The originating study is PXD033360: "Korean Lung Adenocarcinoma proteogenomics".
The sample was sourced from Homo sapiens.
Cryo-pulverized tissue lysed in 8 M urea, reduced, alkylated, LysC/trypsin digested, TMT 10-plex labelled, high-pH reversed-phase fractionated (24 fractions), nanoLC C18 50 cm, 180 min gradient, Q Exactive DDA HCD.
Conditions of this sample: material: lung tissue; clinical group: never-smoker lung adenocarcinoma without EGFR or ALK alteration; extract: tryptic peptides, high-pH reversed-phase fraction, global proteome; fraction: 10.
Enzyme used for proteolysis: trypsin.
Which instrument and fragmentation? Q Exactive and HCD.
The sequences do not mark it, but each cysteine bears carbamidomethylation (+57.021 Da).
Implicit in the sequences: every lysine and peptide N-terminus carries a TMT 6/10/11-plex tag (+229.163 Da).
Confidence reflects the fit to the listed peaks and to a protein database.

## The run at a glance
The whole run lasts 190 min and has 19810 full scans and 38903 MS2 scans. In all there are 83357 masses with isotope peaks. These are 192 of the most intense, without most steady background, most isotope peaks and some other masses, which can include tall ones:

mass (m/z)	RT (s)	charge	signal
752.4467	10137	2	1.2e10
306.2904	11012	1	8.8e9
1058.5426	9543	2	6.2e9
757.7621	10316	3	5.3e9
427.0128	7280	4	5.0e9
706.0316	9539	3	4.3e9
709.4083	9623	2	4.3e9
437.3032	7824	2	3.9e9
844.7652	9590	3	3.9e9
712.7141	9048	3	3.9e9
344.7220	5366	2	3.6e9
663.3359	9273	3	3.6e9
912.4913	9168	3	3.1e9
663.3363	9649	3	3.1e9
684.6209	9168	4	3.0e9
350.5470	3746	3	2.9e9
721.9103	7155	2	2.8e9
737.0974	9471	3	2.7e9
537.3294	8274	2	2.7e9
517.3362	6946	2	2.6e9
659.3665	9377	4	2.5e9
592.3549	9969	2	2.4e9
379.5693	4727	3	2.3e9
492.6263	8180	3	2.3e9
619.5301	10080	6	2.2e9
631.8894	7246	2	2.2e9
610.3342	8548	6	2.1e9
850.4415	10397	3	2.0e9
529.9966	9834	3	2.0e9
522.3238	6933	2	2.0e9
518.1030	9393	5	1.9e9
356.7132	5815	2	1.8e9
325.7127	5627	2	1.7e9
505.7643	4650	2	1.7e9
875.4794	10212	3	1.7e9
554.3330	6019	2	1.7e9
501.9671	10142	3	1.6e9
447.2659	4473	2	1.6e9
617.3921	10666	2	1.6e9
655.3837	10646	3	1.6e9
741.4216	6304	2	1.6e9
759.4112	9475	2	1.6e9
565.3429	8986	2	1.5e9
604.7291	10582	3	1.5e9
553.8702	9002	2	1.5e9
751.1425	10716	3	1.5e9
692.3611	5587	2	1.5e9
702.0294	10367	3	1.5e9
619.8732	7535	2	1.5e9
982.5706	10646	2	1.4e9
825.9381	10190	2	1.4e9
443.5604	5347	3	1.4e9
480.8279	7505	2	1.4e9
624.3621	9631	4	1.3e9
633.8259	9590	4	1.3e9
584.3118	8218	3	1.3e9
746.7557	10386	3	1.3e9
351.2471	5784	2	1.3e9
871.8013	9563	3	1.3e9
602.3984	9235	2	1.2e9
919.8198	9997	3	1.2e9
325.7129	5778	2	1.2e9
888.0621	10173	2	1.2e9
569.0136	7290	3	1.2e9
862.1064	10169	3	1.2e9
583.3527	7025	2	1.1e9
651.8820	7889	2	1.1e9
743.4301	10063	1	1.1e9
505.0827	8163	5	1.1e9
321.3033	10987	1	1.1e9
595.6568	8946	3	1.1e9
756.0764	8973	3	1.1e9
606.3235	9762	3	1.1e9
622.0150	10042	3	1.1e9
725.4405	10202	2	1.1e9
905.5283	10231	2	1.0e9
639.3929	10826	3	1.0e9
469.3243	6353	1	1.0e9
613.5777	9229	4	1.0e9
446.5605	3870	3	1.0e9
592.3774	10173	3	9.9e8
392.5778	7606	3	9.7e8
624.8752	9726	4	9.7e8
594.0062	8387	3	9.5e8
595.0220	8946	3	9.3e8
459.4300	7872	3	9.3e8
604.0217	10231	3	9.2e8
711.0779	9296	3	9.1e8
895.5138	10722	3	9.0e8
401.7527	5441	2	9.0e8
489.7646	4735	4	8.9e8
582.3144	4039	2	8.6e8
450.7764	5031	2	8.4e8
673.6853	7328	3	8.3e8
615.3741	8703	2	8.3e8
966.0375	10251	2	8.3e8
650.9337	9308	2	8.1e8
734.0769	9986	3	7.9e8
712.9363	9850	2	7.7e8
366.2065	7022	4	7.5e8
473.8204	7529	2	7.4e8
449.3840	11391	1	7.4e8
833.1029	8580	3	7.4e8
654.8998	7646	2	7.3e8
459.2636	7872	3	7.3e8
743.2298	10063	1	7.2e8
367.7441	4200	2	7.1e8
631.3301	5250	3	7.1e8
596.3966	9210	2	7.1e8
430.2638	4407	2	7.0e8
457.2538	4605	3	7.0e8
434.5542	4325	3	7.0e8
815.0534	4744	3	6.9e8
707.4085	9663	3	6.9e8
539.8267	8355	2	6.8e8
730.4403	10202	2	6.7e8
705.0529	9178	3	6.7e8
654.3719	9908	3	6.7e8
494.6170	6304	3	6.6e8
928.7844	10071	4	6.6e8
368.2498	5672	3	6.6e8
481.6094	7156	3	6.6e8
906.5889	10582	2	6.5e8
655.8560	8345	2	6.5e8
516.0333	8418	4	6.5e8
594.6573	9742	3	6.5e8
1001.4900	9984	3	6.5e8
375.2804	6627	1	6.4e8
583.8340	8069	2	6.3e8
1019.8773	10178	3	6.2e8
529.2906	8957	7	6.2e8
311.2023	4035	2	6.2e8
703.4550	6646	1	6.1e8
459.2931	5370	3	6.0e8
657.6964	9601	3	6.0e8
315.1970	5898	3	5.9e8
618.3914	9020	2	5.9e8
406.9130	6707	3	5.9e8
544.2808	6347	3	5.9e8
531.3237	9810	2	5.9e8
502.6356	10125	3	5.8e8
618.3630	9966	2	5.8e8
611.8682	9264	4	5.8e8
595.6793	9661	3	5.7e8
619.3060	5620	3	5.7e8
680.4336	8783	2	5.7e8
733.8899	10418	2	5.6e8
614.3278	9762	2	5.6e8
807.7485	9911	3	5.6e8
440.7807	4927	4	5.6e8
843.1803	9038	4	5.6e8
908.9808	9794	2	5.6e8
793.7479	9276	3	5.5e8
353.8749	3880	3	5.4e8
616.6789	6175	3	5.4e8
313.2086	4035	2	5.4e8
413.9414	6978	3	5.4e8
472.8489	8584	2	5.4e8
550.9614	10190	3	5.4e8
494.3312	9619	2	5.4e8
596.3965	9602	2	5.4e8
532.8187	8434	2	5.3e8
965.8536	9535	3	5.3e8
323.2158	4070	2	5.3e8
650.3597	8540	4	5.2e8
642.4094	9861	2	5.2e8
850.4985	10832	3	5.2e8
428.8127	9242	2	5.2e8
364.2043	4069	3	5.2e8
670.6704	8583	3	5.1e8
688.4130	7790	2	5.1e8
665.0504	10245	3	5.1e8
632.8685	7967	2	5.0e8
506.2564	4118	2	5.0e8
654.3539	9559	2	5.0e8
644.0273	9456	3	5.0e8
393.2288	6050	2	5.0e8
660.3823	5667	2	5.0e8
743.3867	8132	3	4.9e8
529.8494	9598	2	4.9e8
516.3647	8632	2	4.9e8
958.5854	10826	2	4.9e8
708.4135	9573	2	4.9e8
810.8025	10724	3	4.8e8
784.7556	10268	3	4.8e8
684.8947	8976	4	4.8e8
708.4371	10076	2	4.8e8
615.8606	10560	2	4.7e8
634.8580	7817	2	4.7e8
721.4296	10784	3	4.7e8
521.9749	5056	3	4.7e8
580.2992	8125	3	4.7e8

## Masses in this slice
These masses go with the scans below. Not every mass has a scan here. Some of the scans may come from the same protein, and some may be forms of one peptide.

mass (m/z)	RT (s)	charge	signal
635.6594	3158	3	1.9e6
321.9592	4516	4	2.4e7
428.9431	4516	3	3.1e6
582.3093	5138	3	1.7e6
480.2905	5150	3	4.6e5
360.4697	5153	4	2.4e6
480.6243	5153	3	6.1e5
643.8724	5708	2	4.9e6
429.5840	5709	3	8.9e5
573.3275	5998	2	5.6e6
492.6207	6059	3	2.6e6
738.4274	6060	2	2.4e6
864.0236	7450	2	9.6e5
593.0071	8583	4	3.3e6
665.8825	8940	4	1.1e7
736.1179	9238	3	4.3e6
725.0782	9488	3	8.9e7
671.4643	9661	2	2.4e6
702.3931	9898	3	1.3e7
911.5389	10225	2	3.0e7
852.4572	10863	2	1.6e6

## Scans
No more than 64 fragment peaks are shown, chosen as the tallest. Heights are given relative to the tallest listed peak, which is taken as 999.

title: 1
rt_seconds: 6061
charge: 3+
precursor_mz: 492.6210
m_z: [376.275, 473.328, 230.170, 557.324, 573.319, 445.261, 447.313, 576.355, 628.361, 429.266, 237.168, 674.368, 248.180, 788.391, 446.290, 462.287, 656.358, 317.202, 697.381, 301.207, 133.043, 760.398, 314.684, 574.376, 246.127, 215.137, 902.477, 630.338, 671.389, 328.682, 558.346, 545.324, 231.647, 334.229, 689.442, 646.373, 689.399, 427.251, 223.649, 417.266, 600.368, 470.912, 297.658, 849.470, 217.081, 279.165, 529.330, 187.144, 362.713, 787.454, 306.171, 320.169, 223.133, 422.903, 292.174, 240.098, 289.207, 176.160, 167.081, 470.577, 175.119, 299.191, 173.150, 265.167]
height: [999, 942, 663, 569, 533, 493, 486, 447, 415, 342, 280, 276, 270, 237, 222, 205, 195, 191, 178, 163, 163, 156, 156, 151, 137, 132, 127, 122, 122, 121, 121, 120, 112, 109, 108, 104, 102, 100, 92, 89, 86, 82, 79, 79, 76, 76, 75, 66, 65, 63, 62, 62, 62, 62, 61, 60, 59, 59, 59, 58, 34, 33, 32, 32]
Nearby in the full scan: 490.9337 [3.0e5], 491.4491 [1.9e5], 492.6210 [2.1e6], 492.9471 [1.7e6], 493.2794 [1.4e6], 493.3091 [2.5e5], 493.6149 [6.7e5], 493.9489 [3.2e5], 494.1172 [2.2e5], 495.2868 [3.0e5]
ID: SQQTLDTPK - 0.99
Fragment annotation: internal TL-CO 187.144 | internal TL 215.137 | internal DT 217.081 | tag ion 230.170 | y2 2+ 237.168 | a1 289.207 | b1 317.202 | y1 376.275 | a2 417.266 | b2-H2O 427.251 | b2 445.261 | y2 473.328 | a3 545.324 | b3 573.319 | y3 574.376 | a4 646.373 | b4-H2O 656.358 | y4-H2O 671.389 | b4 674.368 | y4 689.399 | b5 787.454 | b6 902.477

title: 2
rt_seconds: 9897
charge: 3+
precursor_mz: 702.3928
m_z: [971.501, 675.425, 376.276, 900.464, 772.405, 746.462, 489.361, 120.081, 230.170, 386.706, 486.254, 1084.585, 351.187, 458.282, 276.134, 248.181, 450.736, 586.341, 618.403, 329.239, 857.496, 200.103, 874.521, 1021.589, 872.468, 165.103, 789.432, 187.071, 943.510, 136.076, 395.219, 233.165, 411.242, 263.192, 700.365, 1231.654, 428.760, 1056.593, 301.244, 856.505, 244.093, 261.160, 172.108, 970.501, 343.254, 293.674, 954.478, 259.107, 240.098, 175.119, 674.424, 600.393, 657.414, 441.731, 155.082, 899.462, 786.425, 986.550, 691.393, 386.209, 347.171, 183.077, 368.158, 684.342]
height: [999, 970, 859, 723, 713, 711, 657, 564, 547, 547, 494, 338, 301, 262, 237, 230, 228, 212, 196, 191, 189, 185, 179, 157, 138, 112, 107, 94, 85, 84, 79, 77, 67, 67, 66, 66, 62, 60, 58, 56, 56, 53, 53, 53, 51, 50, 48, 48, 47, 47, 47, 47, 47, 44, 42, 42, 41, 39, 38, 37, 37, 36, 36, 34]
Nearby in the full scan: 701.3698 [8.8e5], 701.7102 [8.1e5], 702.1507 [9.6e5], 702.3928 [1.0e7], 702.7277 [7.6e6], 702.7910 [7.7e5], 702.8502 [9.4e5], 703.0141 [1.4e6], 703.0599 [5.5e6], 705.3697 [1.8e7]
ID: VEQDAQALFQAGELK - 0.99
Fragment annotation: immonium F 120.081 | internal AQ-CO 172.108 | internal DA 187.071 | internal AQ 200.103 | tag ion 230.170 | internal LF-CO 233.165 | internal QD 244.093 | internal LF 261.160 | internal FQ 276.134 | a1 301.244 | b1 329.239 | internal FQA 347.171 | y1 376.276 | y6-H2O 2+ 428.760 | b2 458.282 | y2 489.361 | b3 586.341 | y3-H2O 600.393 | y3 618.403 | y4-H2O 657.414 | y4 675.425 | b4-NH3 684.342 | y5 746.462 | b5 772.405 | y6-H2O 856.505 | y6-NH3 857.496 | a6 872.468 | y6 874.521 | b6 900.464 | a7 943.510 | b7-NH3 954.478 | b7 971.501 | y7 1021.589 | a8 1056.593 | b8 1084.585 | b9 1231.654

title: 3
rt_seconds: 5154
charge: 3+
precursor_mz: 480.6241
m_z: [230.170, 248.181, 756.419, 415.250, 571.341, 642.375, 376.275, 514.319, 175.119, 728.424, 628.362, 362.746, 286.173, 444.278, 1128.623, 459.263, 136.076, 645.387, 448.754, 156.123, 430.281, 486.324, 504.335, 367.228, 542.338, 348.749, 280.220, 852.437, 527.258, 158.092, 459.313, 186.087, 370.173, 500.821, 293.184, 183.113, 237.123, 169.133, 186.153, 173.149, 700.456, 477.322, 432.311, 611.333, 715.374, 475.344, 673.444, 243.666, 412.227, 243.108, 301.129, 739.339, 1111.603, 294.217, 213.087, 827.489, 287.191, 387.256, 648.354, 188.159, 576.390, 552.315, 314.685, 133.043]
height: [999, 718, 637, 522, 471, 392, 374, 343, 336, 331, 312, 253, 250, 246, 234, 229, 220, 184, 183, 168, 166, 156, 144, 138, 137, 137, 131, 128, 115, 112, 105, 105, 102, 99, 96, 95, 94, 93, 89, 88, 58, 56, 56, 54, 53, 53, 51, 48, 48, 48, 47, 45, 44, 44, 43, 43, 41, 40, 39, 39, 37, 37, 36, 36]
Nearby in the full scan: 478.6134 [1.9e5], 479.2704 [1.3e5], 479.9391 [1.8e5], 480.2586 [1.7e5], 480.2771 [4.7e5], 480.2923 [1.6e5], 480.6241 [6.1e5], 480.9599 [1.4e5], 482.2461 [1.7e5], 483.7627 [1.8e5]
ID: KHYITYR with an M+1 precursor - 0.98
Fragment annotation: immonium Y 136.076 | y1-NH3 158.092 | y1 175.119 | tag ion 230.170 | b1 2+ 294.217 | b2 2+ 362.746 | b3 2+ 444.278 | b4 2+ 500.821 | b5-H2O 2+ 542.338 | y4 552.315 | y5 715.374 | y6 852.437

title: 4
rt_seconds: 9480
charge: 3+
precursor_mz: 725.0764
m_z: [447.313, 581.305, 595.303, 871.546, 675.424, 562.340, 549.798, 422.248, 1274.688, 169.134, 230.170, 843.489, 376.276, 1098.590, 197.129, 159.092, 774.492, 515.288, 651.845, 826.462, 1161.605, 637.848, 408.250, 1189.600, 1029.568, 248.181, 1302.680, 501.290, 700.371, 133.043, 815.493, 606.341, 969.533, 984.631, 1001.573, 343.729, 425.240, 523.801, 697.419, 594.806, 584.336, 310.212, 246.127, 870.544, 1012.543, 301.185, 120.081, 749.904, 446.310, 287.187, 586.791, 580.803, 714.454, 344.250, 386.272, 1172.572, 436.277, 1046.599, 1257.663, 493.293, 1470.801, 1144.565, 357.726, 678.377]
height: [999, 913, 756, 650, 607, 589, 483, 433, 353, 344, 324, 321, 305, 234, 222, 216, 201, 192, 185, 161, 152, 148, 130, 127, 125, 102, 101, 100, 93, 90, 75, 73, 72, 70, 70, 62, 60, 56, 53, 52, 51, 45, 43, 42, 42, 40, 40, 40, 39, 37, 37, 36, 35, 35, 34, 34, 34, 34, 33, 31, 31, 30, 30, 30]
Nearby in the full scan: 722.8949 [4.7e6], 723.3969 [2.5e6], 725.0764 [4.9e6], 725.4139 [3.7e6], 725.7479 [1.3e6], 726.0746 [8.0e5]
ID: RNTLEWCLPVIDAK - 0.99
Fragment annotation: immonium C(cam) 133.043 | immonium W 159.092 | internal PV-CO 169.134 | internal PV 197.129 | tag ion 230.170 | b3 2+ 301.185 | internal LPV 310.212 | b4 2+ 357.726 | y1 376.276 | b1 386.272 | b5 2+ 422.248 | internal PVID 425.240 | y6 2+ 436.277 | y2 447.313 | b6 2+ 515.288 | y3 562.340 | b3-NH3 584.336 | b7-NH3 2+ 586.791 | b7 2+ 595.303 | b8 2+ 651.845 | y4 675.424 | b4-NH3 697.419 | b9 2+ 700.371 | b10 2+ 749.904 | y5 774.492 | a5 815.493 | b5-NH3 826.462 | b5 843.489 | y6 871.546 | y7 984.631 | a6 1001.573 | b6-NH3 1012.543 | b6 1029.568 | a7 1161.605 | b7-NH3 1172.572 | b7 1189.600 | a8 1274.688 | b8 1302.680

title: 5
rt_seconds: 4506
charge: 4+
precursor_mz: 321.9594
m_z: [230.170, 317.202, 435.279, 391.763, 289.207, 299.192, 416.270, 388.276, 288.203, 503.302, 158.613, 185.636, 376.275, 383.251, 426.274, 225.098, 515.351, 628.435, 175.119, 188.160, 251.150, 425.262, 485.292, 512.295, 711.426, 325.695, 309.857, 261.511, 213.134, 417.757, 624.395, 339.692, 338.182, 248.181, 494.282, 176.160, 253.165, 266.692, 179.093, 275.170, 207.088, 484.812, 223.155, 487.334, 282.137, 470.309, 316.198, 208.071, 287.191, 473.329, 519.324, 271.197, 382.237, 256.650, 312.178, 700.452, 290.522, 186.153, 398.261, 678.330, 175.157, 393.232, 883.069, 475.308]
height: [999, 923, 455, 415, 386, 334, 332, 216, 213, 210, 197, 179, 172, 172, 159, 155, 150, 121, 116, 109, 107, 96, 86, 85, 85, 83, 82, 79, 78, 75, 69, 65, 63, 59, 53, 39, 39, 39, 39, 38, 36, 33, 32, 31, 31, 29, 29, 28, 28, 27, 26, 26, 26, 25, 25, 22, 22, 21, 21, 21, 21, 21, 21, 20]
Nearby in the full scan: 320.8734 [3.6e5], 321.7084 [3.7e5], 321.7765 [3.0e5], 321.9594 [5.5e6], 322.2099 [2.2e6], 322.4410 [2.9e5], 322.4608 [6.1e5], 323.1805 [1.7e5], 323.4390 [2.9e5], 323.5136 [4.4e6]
ID: SVSHLRK - 0.95
Fragment annotation: internal SH-H2O 207.088 | internal HL-CO 223.155 | internal SH 225.098 | tag ion 230.170 | internal HL 251.150 | y4 3+ 261.511 | y2 2+ 266.692 | a1 289.207 | y5 3+ 290.522 | b1 317.202 | internal SHL 338.182 | y1 376.275 | y4-NH3 2+ 383.251 | a2 388.276 | y4 2+ 391.763 | b2-H2O 398.261 | b2 416.270 | y5-H2O 2+ 426.274 | y5 2+ 435.279 | a3 475.308 | y6 2+ 484.812 | b3-H2O 485.292 | internal SHLR 494.282 | b3 503.302 | y2-NH3 515.351 | y3-NH3 628.435

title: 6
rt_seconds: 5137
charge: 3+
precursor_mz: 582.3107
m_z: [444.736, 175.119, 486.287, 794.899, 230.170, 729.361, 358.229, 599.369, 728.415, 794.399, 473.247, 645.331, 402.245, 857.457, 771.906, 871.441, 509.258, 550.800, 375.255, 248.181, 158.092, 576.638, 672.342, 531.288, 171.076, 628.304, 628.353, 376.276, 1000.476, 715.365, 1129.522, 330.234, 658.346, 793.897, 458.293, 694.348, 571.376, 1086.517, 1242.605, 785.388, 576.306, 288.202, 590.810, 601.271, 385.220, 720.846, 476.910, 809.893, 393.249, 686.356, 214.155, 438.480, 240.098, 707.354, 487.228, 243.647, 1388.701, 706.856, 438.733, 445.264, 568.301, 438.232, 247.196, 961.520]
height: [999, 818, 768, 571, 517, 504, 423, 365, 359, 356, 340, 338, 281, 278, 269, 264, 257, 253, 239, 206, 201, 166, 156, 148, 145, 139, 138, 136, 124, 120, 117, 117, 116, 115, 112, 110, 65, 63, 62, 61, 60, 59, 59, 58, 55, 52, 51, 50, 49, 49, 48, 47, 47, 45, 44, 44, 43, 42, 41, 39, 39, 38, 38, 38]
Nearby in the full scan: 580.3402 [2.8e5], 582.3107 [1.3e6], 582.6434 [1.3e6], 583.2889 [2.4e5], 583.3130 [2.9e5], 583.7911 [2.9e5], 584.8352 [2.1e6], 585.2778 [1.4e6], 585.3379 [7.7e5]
ID: QQLEESRNENLR - 0.99
Fragment annotation: y1-NH3 158.092 | y1 175.119 | tag ion 230.170 | y2 288.202 | a1 330.234 | b1 358.229 | y3-NH3 385.220 | y3 402.245 | y7 2+ 444.736 | a2 458.293 | b2 486.287 | internal ESRN 487.228 | y8 2+ 509.258 | y4 531.288 | b7 2+ 550.800 | a3 571.376 | prec-H2O 3+ 576.306 | prec-NH3 3+ 576.638 | b3 599.369 | y5-NH3 628.304 | y5 645.331 | b9 2+ 672.342 | y11 2+ 694.348 | b10-NH3 2+ 720.846 | b4 728.415 | b10 2+ 729.361 | b5 857.457 | y7-NH3 871.441 | y8-NH3 1000.476 | y9-NH3 1129.522 | y10-NH3 1242.605

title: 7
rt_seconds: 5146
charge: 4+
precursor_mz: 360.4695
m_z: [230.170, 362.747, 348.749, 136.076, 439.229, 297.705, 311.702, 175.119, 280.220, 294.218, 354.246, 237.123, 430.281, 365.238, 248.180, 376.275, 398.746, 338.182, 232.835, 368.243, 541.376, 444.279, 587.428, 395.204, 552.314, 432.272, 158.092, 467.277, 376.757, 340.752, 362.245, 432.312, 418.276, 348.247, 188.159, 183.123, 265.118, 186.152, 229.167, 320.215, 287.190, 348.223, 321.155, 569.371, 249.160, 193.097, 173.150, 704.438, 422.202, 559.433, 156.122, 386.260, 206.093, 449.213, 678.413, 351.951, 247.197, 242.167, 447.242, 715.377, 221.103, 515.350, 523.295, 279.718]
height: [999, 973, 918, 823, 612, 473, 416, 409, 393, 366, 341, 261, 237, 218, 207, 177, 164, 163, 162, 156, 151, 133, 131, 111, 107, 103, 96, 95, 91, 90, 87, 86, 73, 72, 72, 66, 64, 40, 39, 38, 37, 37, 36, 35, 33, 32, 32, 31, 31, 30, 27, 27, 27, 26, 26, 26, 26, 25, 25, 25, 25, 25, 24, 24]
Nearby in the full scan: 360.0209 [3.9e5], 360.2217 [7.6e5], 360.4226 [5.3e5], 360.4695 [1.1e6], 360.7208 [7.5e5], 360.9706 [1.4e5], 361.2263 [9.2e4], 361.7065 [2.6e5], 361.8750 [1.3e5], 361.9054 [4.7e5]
ID: KHYITYR - 0.99
Fragment annotation: immonium Y 136.076 | y1-NH3 158.092 | y1 175.119 | tag ion 230.170 | b2 3+ 242.167 | b1 2+ 294.218 | y2-NH3 321.155 | y2 338.182 | b2 2+ 362.747 | y3-NH3 422.202 | y3 439.229 | b3 2+ 444.279 | y4 552.314 | a1 559.433 | b1 587.428 | y5 715.377

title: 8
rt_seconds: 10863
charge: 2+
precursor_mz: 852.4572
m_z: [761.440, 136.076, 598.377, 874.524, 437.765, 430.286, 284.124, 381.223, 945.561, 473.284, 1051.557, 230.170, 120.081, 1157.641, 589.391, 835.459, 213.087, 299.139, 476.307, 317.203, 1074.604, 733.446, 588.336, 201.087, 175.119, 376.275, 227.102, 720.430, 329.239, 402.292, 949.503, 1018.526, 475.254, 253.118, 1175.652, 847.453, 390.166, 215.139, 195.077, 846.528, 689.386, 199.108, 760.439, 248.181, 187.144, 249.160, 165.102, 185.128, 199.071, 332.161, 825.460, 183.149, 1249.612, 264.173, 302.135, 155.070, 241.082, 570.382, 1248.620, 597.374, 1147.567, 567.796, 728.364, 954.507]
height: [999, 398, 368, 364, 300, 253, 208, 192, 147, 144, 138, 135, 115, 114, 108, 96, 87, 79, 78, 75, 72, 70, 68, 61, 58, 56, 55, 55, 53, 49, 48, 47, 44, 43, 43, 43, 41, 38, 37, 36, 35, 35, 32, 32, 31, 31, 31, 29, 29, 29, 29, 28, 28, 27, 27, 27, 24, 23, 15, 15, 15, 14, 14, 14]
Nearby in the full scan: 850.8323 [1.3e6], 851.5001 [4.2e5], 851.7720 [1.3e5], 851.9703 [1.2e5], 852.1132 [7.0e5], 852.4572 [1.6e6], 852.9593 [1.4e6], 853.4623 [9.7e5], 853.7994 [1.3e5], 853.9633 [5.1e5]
ID: SIPAYLAETLYYA - 0.99
Fragment annotation: immonium Y 136.076 | internal LA 185.128 | internal TL-CO 187.144 | internal AE 201.087 | internal TL 215.139 | tag ion 230.170 | y2 253.118 | internal AET-H2O 284.124 | internal AET 302.135 | b1 317.203 | internal PAY 332.161 | a2 402.292 | b2 430.286 | a4 570.382 | b4 598.377 | a5 733.446 | b5 761.440 | a6 846.528 | b6 874.524 | b7 945.561 | b8 1074.604 | b9-H2O 1157.641 | b9 1175.652

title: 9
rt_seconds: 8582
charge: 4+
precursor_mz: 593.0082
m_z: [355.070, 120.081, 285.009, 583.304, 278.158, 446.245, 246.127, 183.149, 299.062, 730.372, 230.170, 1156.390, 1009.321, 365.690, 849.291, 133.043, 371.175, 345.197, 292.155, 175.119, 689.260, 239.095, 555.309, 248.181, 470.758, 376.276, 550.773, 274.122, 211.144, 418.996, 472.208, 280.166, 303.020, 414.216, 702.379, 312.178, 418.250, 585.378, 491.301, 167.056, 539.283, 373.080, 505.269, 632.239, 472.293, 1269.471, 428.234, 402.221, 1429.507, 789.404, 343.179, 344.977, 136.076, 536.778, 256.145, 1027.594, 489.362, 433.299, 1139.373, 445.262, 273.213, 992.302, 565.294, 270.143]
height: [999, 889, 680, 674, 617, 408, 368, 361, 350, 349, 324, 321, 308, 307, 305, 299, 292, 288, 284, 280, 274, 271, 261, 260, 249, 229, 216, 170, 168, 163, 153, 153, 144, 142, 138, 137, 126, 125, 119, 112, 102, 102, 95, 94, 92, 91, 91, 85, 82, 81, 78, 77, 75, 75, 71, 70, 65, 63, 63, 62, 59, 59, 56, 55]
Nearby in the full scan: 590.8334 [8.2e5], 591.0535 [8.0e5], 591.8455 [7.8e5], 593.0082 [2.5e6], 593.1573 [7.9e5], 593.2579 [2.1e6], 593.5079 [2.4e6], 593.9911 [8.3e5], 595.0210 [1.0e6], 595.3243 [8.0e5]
ID: DTHFPICIFCCGCCHR - 0.99
Fragment annotation: immonium F 120.081 | immonium C(cam) 133.043 | y1 175.119 | internal PI-CO 183.149 | internal PI 211.144 | tag ion 230.170 | internal IC-CO 246.127 | internal IC 274.122 | b3 2+ 292.155 | y2 312.178 | b1 345.197 | b4 2+ 365.690 | internal PIC 371.175 | b5 2+ 414.216 | a2 418.250 | b2-H2O 428.234 | b2 446.245 | b6 2+ 470.758 | y3 472.208 | b7 2+ 550.773 | a3 555.309 | b3-H2O 565.294 | b3 583.304 | y4 632.239 | y5 689.260 | a4 702.379 | b4 730.372 | y6 849.291 | y7-NH3 992.302 | y7 1009.321 | y8-NH3 1139.373 | y8 1156.390 | y9 1269.471 | y10 1429.507

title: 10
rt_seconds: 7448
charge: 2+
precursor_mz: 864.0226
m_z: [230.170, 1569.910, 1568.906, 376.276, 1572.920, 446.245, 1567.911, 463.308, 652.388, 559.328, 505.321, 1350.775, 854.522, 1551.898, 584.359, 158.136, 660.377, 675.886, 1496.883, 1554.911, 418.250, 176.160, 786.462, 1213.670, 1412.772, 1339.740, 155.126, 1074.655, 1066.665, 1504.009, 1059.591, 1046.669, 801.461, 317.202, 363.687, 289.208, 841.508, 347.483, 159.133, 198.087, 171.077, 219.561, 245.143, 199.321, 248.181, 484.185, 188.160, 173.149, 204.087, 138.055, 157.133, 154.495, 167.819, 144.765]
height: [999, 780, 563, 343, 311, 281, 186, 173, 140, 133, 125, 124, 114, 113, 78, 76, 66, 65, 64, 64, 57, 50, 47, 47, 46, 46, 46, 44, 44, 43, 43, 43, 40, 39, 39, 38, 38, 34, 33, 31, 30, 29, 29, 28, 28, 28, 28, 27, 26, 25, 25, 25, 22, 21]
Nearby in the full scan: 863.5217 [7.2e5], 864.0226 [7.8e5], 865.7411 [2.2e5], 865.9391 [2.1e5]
ID: SELTGKFEK with an M+1 precursor - 0.99
Fragment annotation: tag ion 230.170 | a1 289.208 | b1 317.202 | y1 376.276 | a2 418.250 | b2 446.245 | y2 505.321 | b3 559.328 | y6 2+ 584.359 | y3 652.388 | b4 660.377 | b8 2+ 675.886 | prec-H2O 2+ 854.522 | y5 1066.665 | b6 1074.655 | b8 1350.775

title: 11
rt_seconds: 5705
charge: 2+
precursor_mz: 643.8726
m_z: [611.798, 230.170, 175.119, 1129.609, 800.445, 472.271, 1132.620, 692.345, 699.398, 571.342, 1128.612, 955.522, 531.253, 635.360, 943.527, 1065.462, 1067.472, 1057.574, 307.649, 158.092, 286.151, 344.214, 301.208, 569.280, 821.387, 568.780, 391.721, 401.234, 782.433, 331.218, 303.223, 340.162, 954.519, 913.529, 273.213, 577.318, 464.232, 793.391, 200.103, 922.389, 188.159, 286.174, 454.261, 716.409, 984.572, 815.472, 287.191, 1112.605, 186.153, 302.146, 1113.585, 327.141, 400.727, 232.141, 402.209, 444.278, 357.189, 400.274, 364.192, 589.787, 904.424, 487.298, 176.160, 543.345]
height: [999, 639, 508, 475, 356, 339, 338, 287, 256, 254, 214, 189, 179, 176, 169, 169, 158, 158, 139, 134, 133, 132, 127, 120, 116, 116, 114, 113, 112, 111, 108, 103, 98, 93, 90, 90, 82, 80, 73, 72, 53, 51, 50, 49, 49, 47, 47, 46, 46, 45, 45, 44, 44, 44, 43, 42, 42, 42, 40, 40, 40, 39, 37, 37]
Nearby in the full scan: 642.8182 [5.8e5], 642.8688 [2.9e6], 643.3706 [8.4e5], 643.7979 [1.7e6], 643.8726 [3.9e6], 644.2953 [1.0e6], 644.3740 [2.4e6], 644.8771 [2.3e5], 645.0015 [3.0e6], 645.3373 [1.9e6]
ID: NGAVQTIAQR - 0.99
Fragment annotation: y1-NH3 158.092 | y1 175.119 | tag ion 230.170 | y2-NH3 286.151 | internal TIA 286.174 | b1 344.214 | y3-NH3 357.189 | b2 401.234 | a3 444.278 | b3-H2O 454.261 | b3 472.271 | y4 487.298 | a4 543.345 | b4 571.342 | prec-NH3 2+ 635.360 | b5 699.398 | y6 716.409 | b6-H2O 782.433 | b6 800.445 | y7 815.472 | b7 913.529 | y9 943.527 | b8 984.572

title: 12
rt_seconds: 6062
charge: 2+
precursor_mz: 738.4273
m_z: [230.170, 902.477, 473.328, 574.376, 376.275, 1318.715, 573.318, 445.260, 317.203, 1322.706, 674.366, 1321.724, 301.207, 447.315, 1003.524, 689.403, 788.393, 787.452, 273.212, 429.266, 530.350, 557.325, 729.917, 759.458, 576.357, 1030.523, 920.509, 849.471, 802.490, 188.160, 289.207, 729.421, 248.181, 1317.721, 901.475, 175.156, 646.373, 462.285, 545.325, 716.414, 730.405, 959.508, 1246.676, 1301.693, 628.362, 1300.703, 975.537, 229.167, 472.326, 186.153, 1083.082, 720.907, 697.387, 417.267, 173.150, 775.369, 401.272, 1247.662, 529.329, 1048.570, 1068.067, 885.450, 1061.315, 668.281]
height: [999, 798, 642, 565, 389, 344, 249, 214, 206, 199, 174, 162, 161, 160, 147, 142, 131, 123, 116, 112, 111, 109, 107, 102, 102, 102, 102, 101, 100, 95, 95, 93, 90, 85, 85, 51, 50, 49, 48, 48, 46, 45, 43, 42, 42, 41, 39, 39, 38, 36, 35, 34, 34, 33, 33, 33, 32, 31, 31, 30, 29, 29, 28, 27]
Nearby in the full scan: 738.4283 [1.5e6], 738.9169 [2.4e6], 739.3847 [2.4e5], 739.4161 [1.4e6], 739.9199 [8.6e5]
Same neutral mass as scan 1, in a different charge state and at about the same time. Shared peaks include scan 1's b3, b4, b5, b6, y1, y2, y3 and y4.
ID: SQQTLDTPK - 0.99
Fragment annotation: tag ion 230.170 | a1 289.207 | b1 317.203 | y1 376.275 | a2 417.267 | b2 445.260 | y2 473.328 | a3 545.325 | b3 573.318 | y3 574.376 | a4 646.373 | b4 674.366 | y4 689.403 | prec-H2O 2+ 729.421 | prec-NH3 2+ 729.917 | a5 759.458 | b5 787.452 | y5 802.490 | b6-NH3 885.450 | b6 902.477 | b7 1003.524
Another precursor seems to contribute: AQQACIEAK [z=2] - b2 429.266 | y2 447.315 | b3 557.325 | y3 576.357 | b4 628.362 | b5 788.393 | y5 849.471 | b6 901.475 | y6 920.509 | b7 1030.523 | y7 1048.570

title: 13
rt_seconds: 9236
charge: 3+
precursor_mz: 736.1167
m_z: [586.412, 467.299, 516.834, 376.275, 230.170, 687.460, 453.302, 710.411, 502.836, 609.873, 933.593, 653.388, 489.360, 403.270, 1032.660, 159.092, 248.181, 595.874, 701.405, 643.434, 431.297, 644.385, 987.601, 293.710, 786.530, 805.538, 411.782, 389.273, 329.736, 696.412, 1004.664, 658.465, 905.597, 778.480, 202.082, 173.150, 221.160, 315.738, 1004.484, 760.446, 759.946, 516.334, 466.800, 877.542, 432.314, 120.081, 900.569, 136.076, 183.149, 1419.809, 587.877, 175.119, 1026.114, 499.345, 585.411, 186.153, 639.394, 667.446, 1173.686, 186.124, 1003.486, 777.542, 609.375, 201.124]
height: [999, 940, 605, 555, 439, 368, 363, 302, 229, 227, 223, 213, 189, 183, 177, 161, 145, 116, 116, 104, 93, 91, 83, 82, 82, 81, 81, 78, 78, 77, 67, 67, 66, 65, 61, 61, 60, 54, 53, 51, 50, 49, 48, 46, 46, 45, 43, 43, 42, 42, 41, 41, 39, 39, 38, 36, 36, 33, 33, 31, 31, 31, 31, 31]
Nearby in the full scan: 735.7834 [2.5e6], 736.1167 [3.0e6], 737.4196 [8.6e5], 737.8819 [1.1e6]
ID: KAFQVWSNVTPLK with an M+1 precursor - 0.99
Fragment annotation: immonium F 120.081 | immonium W 159.092 | internal VT 201.124 | internal SN 202.082 | tag ion 230.170 | y3 2+ 293.710 | b2 2+ 329.736 | y1 376.275 | b3 2+ 403.270 | b4 2+ 467.299 | y2 489.360 | b5 2+ 516.834 | y3 586.412 | b6 2+ 609.873 | b7-H2O 2+ 644.385 | b7 2+ 653.388 | b2 658.465 | y4 687.460 | b8-H2O 2+ 701.405 | b8 2+ 710.411 | b9 2+ 759.946 | b9 2+ isotope 760.446 | a3 777.542 | y5 786.530 | b3 805.538 | y6 900.569 | a4 905.597 | b4 933.593 | y7 987.601 | a5 1004.664 | b5 1032.660 | y8 1173.686 | b8 1419.809

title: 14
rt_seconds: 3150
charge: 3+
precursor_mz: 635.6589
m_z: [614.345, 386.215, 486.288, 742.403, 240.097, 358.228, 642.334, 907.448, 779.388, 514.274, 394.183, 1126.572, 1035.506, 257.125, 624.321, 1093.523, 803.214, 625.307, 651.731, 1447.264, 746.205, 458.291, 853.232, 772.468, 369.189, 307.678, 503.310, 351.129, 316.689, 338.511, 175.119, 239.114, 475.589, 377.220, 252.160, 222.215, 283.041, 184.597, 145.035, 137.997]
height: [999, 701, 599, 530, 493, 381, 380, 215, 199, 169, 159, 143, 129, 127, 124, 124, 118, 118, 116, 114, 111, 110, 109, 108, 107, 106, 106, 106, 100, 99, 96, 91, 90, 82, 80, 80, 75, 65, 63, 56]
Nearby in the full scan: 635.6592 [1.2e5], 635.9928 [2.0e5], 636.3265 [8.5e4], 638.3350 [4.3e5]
ID: QQQQQQQHQQPNR - 0.99
Fragment annotation: y1 175.119 | internal QQ 257.125 | b1 358.228 | y3-NH3 369.189 | y3 386.215 | internal QQH 394.183 | a2 458.291 | b2 486.288 | y4 514.274 | b3 614.345 | y5-NH3 625.307 | y5 642.334 | b4 742.403 | y6 779.388 | y7 907.448 | y8 1035.506 | b7 1126.572

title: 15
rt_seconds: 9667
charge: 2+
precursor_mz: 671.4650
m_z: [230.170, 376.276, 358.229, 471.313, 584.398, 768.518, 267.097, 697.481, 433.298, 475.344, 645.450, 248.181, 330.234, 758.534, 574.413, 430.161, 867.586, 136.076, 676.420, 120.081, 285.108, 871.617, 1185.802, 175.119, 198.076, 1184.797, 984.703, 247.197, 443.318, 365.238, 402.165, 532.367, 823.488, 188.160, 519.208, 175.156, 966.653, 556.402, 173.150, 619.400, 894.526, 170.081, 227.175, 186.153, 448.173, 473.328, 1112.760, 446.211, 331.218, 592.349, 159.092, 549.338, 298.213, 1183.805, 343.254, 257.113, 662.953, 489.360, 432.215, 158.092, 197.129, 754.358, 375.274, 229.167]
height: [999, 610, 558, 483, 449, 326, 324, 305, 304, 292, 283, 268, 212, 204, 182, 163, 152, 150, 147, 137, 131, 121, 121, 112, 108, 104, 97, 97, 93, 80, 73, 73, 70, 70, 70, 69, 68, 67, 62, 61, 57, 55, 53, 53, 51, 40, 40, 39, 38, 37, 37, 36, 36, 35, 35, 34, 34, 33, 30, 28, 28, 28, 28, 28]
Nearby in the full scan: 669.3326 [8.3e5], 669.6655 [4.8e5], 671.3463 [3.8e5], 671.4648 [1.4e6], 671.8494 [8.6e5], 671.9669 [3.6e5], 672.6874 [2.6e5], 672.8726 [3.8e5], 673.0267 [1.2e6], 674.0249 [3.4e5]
ID: QLLLAVVK - 0.99
Fragment annotation: internal LL 227.175 | tag ion 230.170 | internal LLA 298.213 | a1 330.234 | b1 358.229 | y1 376.276 | a2 443.318 | b2 471.313 | y2 475.344 | a3 556.402 | y3 574.413 | b3 584.398 | y4 645.450 | prec-NH3 2+ 662.953 | b4 697.481 | y5 758.534 | b5 768.518 | b6 867.586 | y6 871.617 | b7 966.653 | y7 984.703

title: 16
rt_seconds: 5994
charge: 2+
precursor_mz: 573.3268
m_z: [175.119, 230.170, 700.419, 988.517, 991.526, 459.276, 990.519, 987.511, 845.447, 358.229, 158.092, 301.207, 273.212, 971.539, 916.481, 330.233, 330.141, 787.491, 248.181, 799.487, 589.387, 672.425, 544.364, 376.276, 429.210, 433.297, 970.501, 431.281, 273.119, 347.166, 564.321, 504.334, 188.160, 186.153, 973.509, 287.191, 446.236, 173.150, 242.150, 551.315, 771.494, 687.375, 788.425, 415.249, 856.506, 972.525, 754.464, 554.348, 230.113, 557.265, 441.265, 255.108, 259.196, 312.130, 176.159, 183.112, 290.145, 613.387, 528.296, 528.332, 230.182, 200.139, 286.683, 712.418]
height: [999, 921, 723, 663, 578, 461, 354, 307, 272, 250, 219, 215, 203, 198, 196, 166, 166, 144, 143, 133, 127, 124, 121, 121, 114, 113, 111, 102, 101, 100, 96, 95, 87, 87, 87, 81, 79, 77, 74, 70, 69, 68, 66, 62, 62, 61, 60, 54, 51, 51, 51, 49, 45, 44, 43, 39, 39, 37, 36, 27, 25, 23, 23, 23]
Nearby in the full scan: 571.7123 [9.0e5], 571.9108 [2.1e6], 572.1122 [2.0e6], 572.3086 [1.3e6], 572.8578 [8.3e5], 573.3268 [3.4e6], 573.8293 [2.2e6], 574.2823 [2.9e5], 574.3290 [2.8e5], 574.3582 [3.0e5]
ID: AGTLQVGDR - 0.99
Fragment annotation: y1-NH3 158.092 | y1 175.119 | tag ion 230.170 | internal LQ 242.150 | y2-NH3 273.119 | a1 273.212 | y2 290.145 | b1 301.207 | y3-NH3 330.141 | a2 330.233 | y3 347.166 | b2 358.229 | y4-NH3 429.210 | a3 431.281 | b3-H2O 441.265 | y4 446.236 | b3 459.276 | b4-H2O 554.348 | y5-NH3 557.265 | prec-H2O 2+ 564.321 | a5 672.425 | y6 687.375 | b5 700.419 | a6 771.494 | y7 788.425 | b6 799.487 | y8 845.447 | b7 856.506 | b8 971.539

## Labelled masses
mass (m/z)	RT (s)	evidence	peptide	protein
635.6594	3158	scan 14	QQQQQQQHQQPNR	GIGYF2
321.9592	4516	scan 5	SVSHLRK	ANXA5
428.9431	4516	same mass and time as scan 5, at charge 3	SVSHLRK	ANXA5
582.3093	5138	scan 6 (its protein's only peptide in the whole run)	QQLEESRNENLR	OFD1 (rests on one peptide)
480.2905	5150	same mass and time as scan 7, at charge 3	KHYITYR	MMP12
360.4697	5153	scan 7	KHYITYR	MMP12
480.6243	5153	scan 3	KHYITYR with an M+1 precursor	MMP12
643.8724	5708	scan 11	NGAVQTIAQR	MRPS5
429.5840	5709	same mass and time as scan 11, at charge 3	NGAVQTIAQR	MRPS5
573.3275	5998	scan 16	AGTLQVGDR	SCRIB
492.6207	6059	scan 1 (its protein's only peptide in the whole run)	SQQTLDTPK	UBAP2 (rests on one peptide)
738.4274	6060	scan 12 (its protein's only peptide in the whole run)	SQQTLDTPK	UBAP2 (rests on one peptide)
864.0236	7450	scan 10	SELTGKFEK with an M+1 precursor	ANXA5
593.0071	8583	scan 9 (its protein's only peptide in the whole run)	DTHFPICIFCCGCCHR	HAMP (rests on one peptide)
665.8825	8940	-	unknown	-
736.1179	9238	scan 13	KAFQVWSNVTPLK with an M+1 precursor	MMP12
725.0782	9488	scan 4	RNTLEWCLPVIDAK	ARCN1
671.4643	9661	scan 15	QLLLAVVK	ANXA5
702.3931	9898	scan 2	VEQDAQALFQAGELK	ANXA5
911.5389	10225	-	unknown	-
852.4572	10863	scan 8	SIPAYLAETLYYA	ANXA5

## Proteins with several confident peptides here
- Scans 2, 5, 8, 10 and 15: 5 peptides of Annexin A5 (ANXA5, P08758). These scans cover residues 71-79, 172-186, 202-208, 235-242 and 246-258 of its 320 residues.
- Scans 3, 7 and 13: 2 peptides of Macrophage metalloelastase (MMP12, P39900). These scans cover residues 111-117 and 136-148 of its 470 residues.